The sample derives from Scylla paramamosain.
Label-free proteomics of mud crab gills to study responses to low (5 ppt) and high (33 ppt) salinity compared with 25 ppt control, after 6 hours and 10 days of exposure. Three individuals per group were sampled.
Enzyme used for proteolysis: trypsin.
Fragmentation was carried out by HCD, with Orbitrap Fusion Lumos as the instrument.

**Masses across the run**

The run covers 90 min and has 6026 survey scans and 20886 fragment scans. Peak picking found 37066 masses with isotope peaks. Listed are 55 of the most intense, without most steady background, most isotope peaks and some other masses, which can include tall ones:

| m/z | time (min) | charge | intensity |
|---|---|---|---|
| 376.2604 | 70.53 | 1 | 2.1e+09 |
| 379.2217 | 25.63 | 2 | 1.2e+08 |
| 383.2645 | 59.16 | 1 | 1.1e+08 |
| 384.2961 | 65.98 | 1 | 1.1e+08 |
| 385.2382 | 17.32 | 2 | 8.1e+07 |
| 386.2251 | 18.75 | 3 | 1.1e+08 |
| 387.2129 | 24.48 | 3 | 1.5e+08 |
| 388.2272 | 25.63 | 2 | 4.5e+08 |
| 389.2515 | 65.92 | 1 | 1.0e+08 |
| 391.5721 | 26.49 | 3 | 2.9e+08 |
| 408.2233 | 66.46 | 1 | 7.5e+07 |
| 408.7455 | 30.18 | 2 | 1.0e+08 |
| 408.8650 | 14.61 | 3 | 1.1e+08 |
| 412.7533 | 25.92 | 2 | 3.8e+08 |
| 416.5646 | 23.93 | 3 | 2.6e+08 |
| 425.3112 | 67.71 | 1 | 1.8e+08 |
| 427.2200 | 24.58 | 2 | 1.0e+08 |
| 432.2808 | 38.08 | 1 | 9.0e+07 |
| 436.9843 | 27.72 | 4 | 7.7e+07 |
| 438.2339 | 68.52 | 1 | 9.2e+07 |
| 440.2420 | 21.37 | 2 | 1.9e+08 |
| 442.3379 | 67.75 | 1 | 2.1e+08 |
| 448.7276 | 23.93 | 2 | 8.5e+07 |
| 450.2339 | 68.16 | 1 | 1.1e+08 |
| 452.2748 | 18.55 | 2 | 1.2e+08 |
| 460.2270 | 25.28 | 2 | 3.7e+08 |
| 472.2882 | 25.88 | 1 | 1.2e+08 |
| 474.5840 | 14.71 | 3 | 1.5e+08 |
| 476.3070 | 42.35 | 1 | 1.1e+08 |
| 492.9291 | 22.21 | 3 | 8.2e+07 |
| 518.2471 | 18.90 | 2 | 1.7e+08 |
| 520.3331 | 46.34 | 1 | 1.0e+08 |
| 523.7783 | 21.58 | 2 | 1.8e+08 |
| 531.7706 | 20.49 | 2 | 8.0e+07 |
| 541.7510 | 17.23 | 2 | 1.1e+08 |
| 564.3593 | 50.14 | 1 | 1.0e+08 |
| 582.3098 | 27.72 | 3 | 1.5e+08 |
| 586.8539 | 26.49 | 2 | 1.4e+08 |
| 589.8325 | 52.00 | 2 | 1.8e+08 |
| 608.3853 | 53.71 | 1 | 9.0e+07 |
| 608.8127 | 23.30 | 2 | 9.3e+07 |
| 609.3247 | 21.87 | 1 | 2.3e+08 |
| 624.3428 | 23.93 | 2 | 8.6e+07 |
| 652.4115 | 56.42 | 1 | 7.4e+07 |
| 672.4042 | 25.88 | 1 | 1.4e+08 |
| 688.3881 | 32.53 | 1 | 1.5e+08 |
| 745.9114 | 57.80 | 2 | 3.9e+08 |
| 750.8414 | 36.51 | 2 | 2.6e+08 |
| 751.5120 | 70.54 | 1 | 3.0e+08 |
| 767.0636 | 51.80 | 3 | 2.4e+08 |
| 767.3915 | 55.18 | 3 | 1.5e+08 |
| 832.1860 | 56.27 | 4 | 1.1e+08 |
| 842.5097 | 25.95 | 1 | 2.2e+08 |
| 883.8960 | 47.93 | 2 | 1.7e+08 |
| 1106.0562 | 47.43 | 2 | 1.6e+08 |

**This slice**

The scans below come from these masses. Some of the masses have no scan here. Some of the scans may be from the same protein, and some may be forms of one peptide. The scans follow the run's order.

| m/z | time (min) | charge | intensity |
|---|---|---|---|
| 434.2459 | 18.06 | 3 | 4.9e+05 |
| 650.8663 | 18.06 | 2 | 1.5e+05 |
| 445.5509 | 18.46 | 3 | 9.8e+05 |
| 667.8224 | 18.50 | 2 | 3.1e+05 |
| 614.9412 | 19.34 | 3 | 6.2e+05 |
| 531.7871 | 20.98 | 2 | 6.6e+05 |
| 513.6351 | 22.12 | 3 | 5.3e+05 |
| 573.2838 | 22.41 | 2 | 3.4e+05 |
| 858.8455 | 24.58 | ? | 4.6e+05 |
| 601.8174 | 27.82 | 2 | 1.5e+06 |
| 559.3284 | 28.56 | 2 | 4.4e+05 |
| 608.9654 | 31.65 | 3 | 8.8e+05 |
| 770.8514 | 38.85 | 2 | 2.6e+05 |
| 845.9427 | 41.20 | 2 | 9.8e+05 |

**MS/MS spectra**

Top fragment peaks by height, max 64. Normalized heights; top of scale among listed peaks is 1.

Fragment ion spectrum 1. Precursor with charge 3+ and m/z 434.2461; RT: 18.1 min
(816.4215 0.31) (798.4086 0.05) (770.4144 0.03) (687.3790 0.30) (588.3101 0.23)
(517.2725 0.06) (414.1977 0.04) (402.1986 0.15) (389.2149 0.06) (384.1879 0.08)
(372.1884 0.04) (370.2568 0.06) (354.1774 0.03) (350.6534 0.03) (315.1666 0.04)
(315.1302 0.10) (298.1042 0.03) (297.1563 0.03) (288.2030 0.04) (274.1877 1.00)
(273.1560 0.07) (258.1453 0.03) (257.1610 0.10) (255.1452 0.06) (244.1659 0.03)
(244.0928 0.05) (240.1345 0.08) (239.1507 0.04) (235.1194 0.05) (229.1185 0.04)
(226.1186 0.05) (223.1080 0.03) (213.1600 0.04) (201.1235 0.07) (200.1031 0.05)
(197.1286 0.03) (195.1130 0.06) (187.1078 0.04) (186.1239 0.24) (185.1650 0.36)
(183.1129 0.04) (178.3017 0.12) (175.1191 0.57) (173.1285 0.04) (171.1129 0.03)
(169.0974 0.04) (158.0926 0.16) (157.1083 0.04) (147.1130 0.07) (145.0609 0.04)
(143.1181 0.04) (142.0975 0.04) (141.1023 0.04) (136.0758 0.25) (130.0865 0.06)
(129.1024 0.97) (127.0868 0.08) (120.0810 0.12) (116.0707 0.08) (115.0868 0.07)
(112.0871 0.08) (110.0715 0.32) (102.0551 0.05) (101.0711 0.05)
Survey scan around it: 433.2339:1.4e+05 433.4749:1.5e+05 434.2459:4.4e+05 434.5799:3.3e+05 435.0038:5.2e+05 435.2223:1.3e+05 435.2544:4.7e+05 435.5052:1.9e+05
Ions assigned: y_1+ at 175.1191; y_2+ at 274.1877; y_3+ at 389.2149; y_3++ at 195.1130; y_4+ at 517.2725; y_5+ at 588.3101; y_6+ at 687.3790; y_7+ at 816.4215; b_2+ at 213.1600; y_1-H2O+ at 157.1083; y_1-NH3+ at 158.0926; y_2-NH3+ at 257.1610; y_3-NH3+ at 372.1884; y_7-H2O+ at 798.4086; a_2+ at 185.1650; VA-CO internal at 143.1181; SG internal at 145.0609; VA internal at 171.1129; LS-CO internal at 173.1285; LS-H2O internal at 183.1129; GK internal at 186.1239; AQ internal at 200.1031; LS internal at 201.1235; EV internal at 229.1185; KE-H2O internal at 240.1345; QD internal at 244.0928; SGK-H2O internal at 255.1452; KE internal at 258.1453; SGK internal at 273.1560; GKE-H2O internal at 297.1563; AQD internal at 315.1302; GKE internal at 315.1666; SGKE internal at 402.1986; VAQD internal at 414.1977; imm. Q at 101.0711; imm. E at 102.0551; imm. R-NH3 at 112.0871
ID: VLSGKEVAQDVR
Reliability: 99%
Could also be: none close

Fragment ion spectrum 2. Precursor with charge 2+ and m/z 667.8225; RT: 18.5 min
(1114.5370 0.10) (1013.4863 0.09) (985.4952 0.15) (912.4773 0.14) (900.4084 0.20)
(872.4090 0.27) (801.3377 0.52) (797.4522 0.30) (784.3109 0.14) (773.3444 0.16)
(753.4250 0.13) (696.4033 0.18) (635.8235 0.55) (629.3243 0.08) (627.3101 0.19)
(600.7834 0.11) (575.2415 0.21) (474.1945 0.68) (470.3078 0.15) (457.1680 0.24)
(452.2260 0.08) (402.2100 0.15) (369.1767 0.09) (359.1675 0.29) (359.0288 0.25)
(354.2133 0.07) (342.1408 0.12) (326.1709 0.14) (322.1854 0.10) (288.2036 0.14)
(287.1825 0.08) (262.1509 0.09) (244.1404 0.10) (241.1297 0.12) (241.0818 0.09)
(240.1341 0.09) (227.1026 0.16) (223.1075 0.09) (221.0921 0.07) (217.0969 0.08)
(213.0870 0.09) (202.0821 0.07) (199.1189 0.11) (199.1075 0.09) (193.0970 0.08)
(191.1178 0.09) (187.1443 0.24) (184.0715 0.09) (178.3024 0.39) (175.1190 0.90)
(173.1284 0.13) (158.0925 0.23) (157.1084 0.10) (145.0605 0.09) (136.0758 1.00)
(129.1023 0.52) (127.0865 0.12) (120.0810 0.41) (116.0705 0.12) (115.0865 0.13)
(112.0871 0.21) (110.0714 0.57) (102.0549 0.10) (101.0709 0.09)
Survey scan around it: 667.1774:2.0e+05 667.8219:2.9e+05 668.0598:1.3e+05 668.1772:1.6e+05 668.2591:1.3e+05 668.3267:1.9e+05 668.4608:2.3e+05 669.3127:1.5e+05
Ions assigned: y_1+ at 175.1190; b_2+ at 244.1404; b_3+ at 359.1675; b_4+ at 474.1945; b_5+ at 575.2415; b_7+ at 801.3377; b_8+ at 900.4084; b_9+ at 1013.4863; y_1-H2O+ at 157.1084; y_1-NH3+ at 158.0925; y_4-CH4SO+ at 470.3078; y_6-CH4SO+ at 696.4033; y_7-CH4SO+ at 797.4522; y_8-CH4SO+ at 912.4773; y_10-CH4SO+ at 1114.5370; b_3-NH3+ at 342.1408; b_4-NH3+ at 457.1680; b_7-NH3+ at 784.3109; a_7+ at 773.3444; a_8+ at 872.4090; a_9+ at 985.4952; p-CH4SO++ at 635.8235; PEV internal at 326.1709; imm. E at 102.0549; imm. R-NH3 at 112.0871
ID: RSDDTPEVLM(+15.99)R
Reliability: 99%
Could also be: none close

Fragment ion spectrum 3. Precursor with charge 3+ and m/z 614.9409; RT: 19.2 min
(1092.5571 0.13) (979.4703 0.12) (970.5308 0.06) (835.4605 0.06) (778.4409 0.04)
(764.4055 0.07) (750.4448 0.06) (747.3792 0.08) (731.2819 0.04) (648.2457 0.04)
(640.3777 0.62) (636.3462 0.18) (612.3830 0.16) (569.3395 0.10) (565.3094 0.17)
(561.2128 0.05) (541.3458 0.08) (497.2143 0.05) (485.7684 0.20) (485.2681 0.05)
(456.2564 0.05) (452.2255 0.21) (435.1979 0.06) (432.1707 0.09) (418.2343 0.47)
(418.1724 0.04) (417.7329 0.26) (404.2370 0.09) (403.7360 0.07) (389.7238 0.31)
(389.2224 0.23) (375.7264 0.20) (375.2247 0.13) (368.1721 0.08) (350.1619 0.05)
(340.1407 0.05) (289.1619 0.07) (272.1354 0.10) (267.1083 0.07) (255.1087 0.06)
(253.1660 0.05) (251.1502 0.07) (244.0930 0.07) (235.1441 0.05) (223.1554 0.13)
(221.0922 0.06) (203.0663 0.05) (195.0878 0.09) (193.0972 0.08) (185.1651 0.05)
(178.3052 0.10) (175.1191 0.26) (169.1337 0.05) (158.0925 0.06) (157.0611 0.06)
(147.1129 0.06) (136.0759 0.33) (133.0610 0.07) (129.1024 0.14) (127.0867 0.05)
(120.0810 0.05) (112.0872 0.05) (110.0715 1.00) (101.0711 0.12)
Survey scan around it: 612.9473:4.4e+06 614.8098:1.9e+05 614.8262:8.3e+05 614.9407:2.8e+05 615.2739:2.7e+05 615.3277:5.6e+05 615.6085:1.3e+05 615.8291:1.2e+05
Ions assigned: y_1+ at 175.1191; y_2+ at 289.1619; y_3+ at 452.2255; y_4+ at 565.3094; y_5+ at 636.3462; y_6+ at 764.4055; b_3+ at 432.1707; b_4+ at 561.2128; b_5+ at 648.2457; y_1-NH3+ at 158.0925; y_2-NH3+ at 272.1354; y_3-NH3+ at 435.1979; y_6-NH3+ at 747.3792; b_3-CH4SO+ at 368.1721; b_4-CH4SO+ at 497.2143; b_6-H2O+ at 731.2819; imm. Q at 101.0711; imm. H at 110.0715; imm. R-NH3 at 112.0872; imm. F at 120.0810; imm. Y at 136.0759
ID: M(+15.99)FHESTQSDQALYNR
Reliability: 99%
Could also be: none close

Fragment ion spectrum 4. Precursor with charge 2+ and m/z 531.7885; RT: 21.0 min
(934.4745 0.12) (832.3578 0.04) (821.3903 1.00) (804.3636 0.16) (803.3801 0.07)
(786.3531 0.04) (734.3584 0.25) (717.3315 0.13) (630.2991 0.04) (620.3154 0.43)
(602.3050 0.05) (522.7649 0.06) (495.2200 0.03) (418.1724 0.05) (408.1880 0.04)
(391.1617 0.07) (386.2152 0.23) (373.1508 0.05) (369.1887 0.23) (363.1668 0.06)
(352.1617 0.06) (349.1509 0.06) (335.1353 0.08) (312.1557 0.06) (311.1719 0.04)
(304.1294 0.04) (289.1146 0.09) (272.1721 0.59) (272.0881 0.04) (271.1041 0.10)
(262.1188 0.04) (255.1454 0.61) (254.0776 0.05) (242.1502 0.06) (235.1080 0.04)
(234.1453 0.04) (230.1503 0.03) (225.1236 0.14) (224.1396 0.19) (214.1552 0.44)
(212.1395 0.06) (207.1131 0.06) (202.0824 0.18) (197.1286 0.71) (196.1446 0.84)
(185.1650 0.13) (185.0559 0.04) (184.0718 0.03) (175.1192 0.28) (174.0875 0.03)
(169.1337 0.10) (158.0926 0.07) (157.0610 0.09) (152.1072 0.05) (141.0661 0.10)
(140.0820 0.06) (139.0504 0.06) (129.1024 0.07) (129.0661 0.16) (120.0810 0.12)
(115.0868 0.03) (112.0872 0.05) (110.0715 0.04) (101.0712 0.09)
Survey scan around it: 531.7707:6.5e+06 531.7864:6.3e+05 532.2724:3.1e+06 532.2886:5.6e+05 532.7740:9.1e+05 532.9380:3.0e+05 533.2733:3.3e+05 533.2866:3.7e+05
Ions assigned: y_2+ at 234.1453; y_1-H2O+ at 129.1024; a_2+ at 185.1650
ID: VIATDTDLSK
Reliability: 55%
Could also be: other (confidence 45%)
Probably co-isolated: QLSNSFNPR (2+, m/z 531.77): y_1+ at 175.1192; b_2+ at 242.1502; y_2+ at 272.1721; y_3+ at 386.2152; y_5+ at 620.3154; y_6+ at 734.3584; y_7+ at 821.3903; y_8+ at 934.4745

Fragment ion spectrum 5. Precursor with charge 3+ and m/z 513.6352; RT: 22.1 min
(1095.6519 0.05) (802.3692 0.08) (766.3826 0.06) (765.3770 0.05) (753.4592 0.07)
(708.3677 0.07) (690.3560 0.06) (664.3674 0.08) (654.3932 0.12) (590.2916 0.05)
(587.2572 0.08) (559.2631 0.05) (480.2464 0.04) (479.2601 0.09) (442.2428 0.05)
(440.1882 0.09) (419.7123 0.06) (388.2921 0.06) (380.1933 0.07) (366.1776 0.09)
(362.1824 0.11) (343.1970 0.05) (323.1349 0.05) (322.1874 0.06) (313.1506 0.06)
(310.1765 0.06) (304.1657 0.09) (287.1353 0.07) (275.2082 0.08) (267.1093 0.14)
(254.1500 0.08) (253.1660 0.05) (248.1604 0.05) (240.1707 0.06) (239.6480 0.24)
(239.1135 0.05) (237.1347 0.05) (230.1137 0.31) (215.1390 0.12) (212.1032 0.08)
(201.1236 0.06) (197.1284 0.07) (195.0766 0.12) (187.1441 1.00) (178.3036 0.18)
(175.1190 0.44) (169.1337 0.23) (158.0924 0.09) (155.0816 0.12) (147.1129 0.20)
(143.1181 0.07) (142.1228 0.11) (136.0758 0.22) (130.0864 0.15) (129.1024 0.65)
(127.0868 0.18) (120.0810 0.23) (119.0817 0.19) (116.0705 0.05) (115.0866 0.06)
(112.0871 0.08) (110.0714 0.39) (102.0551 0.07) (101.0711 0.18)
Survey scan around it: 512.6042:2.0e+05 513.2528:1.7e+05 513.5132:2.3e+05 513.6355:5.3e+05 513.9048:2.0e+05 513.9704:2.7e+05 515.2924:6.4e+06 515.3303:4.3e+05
Ions assigned: y_1+ at 147.1129; y_2+ at 275.2082; y_3+ at 388.2921; y_5+ at 654.3932; y_6+ at 753.4592; y_9+ at 1095.6519; b_2+ at 215.1390; y_1-H2O+ at 129.1024; y_1-NH3+ at 130.0864; b_2-H2O+ at 197.1284; a_2+ at 187.1441; ITQ internal at 343.1970; HEI-H2O internal at 362.1824; VHE internal at 366.1776; HEI internal at 380.1933; LVHE internal at 479.2601; imm. Q at 101.0711; imm. E at 102.0551; imm. H at 110.0714
ID: TITQTQLVHEIKK
Reliability: 99%
Could also be: none close

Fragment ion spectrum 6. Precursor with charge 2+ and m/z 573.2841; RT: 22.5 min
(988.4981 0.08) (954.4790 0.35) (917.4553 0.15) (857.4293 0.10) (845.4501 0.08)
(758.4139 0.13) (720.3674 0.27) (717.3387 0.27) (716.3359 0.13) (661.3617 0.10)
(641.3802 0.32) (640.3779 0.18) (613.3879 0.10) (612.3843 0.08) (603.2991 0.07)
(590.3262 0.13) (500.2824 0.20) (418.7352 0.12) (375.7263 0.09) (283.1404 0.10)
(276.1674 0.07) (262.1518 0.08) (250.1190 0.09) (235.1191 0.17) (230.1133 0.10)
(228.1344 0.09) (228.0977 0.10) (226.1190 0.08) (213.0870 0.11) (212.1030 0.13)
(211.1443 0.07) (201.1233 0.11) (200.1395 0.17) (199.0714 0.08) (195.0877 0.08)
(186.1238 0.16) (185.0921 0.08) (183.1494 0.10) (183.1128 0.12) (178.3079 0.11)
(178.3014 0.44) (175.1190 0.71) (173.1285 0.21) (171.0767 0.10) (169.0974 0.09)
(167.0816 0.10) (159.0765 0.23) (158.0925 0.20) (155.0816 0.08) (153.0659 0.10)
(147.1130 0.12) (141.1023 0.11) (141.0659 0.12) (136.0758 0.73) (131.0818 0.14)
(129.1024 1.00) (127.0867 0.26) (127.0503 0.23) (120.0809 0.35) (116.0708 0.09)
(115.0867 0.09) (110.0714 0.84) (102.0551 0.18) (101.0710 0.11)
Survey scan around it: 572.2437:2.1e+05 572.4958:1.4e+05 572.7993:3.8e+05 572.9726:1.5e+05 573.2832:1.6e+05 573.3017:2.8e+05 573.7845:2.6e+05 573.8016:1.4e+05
Ions assigned: y_1+ at 175.1190; y_2+ at 276.1674; y_5+ at 716.3359; b_2+ at 159.0765; b_3+ at 230.1133; y_1-NH3+ at 158.0925; b_2-H2O+ at 141.0659; b_3-H2O+ at 212.1030; a_2+ at 131.0818; imm. Y at 136.0758
ID: ASASINYYTR
Reliability: 99%
Could also be: none close

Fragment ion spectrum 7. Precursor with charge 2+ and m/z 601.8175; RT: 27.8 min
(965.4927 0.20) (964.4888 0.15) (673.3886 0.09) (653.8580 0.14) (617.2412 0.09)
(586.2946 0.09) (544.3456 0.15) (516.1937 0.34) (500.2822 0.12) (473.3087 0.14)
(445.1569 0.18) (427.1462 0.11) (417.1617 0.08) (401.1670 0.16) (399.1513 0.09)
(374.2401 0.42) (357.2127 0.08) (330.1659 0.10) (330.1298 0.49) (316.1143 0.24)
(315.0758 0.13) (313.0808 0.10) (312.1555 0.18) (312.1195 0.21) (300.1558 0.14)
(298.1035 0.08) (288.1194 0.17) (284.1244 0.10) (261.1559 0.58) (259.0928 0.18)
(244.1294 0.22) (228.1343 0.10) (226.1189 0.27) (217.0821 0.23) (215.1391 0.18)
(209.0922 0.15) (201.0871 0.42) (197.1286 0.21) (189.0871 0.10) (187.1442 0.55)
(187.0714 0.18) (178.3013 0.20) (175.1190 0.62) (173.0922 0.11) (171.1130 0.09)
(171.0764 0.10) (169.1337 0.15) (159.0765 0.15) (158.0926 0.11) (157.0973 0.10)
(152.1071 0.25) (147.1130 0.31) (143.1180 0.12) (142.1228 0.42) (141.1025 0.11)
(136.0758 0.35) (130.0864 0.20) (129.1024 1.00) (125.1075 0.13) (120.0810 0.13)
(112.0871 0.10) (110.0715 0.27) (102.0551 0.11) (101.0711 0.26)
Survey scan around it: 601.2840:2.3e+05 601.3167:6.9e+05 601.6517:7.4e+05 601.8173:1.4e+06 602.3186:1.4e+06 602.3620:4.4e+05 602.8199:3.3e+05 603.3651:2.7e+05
Ions assigned: y_1+ at 147.1130; y_2+ at 261.1559; y_3+ at 374.2401; y_4+ at 473.3087; y_5+ at 544.3456; y_6+ at 673.3886; b_2+ at 215.1391; b_3+ at 330.1659; y_1-H2O+ at 129.1024; y_1-NH3+ at 130.0864; y_2-NH3+ at 244.1294; y_3-NH3+ at 357.2127; b_2-H2O+ at 197.1286; b_3-H2O+ at 312.1555; a_2+ at 187.1442; TDA internal at 288.1194; DAE-H2O internal at 298.1035; EAV internal at 300.1558; AEE-H2O internal at 312.1195; DAE internal at 316.1143; AEE internal at 330.1298; AEEA internal at 401.1670; TDAE internal at 417.1617; DAEE internal at 445.1569; imm. E at 102.0551
ID: LTDAEEAVLNK
Reliability: 99%
Could also be: none close

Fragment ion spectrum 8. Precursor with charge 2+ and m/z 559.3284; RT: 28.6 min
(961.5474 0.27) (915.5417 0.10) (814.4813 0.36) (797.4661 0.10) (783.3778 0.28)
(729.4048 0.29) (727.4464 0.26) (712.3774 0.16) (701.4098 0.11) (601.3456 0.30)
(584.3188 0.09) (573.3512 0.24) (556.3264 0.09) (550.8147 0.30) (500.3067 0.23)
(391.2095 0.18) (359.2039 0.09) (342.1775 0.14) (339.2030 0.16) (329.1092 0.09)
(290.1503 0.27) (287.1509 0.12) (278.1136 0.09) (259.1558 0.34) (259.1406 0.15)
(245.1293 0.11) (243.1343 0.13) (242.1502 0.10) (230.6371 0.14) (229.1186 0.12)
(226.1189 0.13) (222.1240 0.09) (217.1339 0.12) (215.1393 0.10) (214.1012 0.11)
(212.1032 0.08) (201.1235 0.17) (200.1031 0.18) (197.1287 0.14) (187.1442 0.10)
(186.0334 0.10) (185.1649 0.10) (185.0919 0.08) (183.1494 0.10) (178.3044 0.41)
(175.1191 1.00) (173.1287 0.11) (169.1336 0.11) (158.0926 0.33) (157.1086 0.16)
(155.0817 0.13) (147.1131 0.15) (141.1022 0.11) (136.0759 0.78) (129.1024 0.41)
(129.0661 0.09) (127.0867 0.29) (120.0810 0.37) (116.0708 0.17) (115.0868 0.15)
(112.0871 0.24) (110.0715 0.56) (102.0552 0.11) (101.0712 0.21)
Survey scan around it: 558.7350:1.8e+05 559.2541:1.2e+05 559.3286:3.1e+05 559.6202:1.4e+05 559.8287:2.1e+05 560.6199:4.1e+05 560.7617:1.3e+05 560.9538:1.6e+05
Ions assigned: y_1+ at 175.1191; y_4++ at 259.1558; y_6+ at 727.4464; y_7+ at 814.4813; y_8+ at 961.5474; b_3+ at 391.2095; b_5+ at 601.3456; b_6+ at 729.4048; y_1-H2O+ at 157.1086; y_1-NH3+ at 158.0926; y_2-NH3+ at 259.1406; b_2-NH3+ at 287.1509; b_5-NH3+ at 584.3188; b_6-NH3+ at 712.3774; a_5+ at 573.3512; a_6+ at 701.4098; p-NH3++ at 550.8147; PIQ internal at 339.2030; imm. Q at 101.0712; imm. R-NH3 at 112.0871; imm. F at 120.0810
ID: RFSPIQLTR
Reliability: 99%
Could also be: none close

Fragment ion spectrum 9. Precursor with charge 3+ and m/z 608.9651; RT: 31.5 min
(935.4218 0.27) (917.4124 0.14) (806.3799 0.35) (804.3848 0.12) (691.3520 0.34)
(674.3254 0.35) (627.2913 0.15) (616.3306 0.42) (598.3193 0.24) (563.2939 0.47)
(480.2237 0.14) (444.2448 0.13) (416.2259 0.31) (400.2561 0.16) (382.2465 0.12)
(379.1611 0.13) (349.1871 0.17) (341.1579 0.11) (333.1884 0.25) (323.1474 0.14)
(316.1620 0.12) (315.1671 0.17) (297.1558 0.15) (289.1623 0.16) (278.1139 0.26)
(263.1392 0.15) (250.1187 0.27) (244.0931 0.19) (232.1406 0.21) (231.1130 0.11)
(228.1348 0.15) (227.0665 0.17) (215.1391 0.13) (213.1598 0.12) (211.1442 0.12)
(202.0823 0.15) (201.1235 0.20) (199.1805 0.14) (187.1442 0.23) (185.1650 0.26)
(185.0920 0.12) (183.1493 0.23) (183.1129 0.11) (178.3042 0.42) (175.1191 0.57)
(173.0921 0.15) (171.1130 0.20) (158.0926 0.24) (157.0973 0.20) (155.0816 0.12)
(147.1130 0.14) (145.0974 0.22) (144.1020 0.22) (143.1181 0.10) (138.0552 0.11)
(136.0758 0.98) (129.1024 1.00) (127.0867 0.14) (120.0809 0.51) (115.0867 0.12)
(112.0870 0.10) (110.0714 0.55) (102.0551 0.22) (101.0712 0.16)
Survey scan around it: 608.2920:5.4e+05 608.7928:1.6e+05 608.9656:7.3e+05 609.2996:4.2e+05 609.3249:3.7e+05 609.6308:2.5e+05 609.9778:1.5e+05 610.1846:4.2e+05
Ions assigned: y_1+ at 175.1191; y_2+ at 232.1406; y_3+ at 333.1884; y_4+ at 480.2237; y_5+ at 627.2913; b_2+ at 173.0921; b_4+ at 400.2561; b_6+ at 616.3306; y_1-NH3+ at 158.0926; y_3-NH3+ at 316.1620; y_4-CH4SO+ at 416.2259; y_5-CH4SO+ at 563.2939; y_6-CH4SO+ at 691.3520; y_7-CH4SO+ at 806.3799; y_8-CH4SO+ at 935.4218; b_2-H2O+ at 155.0816; b_4-H2O+ at 382.2465; b_6-H2O+ at 598.3193; a_2+ at 145.0974; KVES internal at 444.2448; imm. Q at 101.0712; imm. E at 102.0551; imm. R-NH3 at 112.0870; imm. F at 120.0809
ID: TAKVESPLEDQFM(+15.99)TGR
Reliability: 99%
Could also be: none close

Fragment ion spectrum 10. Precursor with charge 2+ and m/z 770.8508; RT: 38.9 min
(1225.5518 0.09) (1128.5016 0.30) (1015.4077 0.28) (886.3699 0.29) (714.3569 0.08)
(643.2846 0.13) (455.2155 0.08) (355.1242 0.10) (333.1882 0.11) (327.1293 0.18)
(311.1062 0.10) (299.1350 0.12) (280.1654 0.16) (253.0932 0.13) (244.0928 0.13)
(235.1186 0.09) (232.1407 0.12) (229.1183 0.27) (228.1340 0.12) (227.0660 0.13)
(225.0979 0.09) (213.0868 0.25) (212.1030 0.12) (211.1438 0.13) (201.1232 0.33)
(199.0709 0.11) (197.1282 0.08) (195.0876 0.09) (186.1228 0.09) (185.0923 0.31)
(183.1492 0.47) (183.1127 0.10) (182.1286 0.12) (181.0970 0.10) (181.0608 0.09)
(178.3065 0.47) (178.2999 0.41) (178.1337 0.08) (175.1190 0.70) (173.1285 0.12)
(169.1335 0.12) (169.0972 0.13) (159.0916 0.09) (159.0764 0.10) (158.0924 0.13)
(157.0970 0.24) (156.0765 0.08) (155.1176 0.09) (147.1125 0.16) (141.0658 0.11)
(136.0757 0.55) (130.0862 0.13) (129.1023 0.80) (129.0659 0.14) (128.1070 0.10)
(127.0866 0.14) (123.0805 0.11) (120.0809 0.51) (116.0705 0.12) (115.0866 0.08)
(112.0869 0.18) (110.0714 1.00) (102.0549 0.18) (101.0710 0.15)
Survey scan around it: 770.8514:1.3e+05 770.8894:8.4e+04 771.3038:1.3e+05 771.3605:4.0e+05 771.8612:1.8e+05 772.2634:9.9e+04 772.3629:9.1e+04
Against scan 9, this peptide measures about 284.19 Da lighter. The peaks in common include scan 9's y_1+, y_2+ and y_3+.
Ions assigned: y_1+ at 175.1190; y_2+ at 232.1407; y_3+ at 333.1882; y_5+ at 643.2846; y_7+ at 886.3699; y_8+ at 1015.4077; y_9+ at 1128.5016; y_10+ at 1225.5518; b_2+ at 229.1183; y_1-NH3+ at 158.0924; a_2+ at 201.1232; PLED internal at 455.2155; imm. Q at 101.0710; imm. E at 102.0549; imm. R-NH3 at 112.0869; imm. F at 120.0809
ID: VESPLEDQFM(+31.99)TGR
Reliability: 90%
Could also be: none close

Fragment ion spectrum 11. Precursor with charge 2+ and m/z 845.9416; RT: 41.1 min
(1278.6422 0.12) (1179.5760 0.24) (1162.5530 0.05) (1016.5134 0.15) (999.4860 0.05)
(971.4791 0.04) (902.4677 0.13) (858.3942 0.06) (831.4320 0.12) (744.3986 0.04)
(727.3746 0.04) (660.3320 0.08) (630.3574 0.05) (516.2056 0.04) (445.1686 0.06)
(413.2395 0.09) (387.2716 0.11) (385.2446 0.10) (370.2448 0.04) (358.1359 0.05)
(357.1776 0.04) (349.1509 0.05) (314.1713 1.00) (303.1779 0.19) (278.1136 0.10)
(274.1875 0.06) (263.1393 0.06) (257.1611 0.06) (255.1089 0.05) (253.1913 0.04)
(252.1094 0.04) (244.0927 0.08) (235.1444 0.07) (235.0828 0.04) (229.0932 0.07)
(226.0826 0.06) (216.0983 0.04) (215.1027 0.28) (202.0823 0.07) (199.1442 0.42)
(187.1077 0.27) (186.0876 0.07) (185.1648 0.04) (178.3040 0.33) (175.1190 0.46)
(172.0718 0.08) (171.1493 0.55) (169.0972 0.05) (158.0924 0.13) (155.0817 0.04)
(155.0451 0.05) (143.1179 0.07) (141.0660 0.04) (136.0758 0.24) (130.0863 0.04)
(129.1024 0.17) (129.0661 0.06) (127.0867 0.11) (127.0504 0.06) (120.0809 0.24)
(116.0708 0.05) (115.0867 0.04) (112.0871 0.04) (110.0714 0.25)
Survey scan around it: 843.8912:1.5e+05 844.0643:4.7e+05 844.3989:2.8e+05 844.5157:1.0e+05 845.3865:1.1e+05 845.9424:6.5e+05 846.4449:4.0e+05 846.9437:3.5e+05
Ions assigned: y_1+ at 175.1190; y_2+ at 274.1875; y_3+ at 387.2716; y_5+ at 630.3574; y_6+ at 744.3986; y_7+ at 831.4320; y_8+ at 902.4677; y_9+ at 1016.5134; y_10+ at 1179.5760; y_11+ at 1278.6422; b_2+ at 199.1442; b_3+ at 314.1713; b_4+ at 413.2395; y_1-NH3+ at 158.0924; y_2-NH3+ at 257.1611; y_3-NH3+ at 370.2448; y_6-NH3+ at 727.3746; y_9-NH3+ at 999.4860; y_10-NH3+ at 1162.5530; a_2+ at 171.1493; a_4+ at 385.2446; NA internal at 186.0876; VD-CO internal at 187.1077; SN internal at 202.0823; VD internal at 215.1027; NE-CO internal at 216.0983; NE-H2O internal at 226.0826; NN internal at 229.0932; VY-CO internal at 235.1444; NE internal at 244.0927; VY internal at 263.1393; YN internal at 278.1136; YNA internal at 349.1509; NEL internal at 357.1776; NNE internal at 358.1359; SNNE internal at 445.1686; imm. R-NH3 at 112.0871; imm. Y at 136.0758
ID: VVDVVYNASNNELVR
Reliability: 99%
Could also be: none close

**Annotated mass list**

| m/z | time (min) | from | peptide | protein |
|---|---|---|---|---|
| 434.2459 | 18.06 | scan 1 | VLSGKEVAQDVR | C-1-tetrahydrofolate synthase, cytoplasmic (A0AAW0TC43) |
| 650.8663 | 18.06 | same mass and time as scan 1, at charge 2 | VLSGKEVAQDVR | C-1-tetrahydrofolate synthase, cytoplasmic (A0AAW0TC43) |
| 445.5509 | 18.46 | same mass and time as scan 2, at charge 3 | RSDDTPEVLM(+15.99)R | Adenylate kinase (A0AAW0SYH5) |
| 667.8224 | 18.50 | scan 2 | RSDDTPEVLM(+15.99)R | Adenylate kinase (A0AAW0SYH5) |
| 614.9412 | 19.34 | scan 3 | M(+15.99)FHESTQSDQALYNR | C-1-tetrahydrofolate synthase, cytoplasmic (A0AAW0TC43) |
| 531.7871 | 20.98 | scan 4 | VIATDTDLSK (uncertain) | NIPSNAP domain-containing protein (A0AAW0U4B8), if the peptide is right |
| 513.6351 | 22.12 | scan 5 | TITQTQLVHEIKK | C-1-tetrahydrofolate synthase, cytoplasmic (A0AAW0TC43) |
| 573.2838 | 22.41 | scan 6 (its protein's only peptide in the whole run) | ASASINYYTR | pyruvate dehydrogenase (acetyl-transferring) (A0AAW0SV35) (rests on one peptide) |
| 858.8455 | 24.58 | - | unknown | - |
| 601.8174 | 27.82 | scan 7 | LTDAEEAVLNK | 40S ribosomal protein S8 (A0AAW0U380) |
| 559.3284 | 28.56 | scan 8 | RFSPIQLTR | C-1-tetrahydrofolate synthase, cytoplasmic (A0AAW0TC43) |
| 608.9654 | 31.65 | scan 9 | TAKVESPLEDQFM(+15.99)TGR | 40S ribosomal protein S8 (A0AAW0U380) |
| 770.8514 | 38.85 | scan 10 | VESPLEDQFM(+31.99)TGR | 40S ribosomal protein S8 (A0AAW0U380) |
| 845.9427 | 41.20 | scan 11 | VVDVVYNASNNELVR | 40S ribosomal protein S8 (A0AAW0U380) |

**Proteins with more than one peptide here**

- Scans 1, 3, 5 and 8: 4 peptides of C-1-tetrahydrofolate synthase, cytoplasmic (O3P69_012202, A0AAW0TC43). These scans cover residues 84-95, 153-165, 542-556 and 566-574 of its 1026 residues.
- Scans 7, 9, 10 and 11: 4 peptides of 40S ribosomal protein S8 (O3P69_006801, A0AAW0U380). These scans cover residues 78-92, 129-139 and 155-170 of its 209 residues.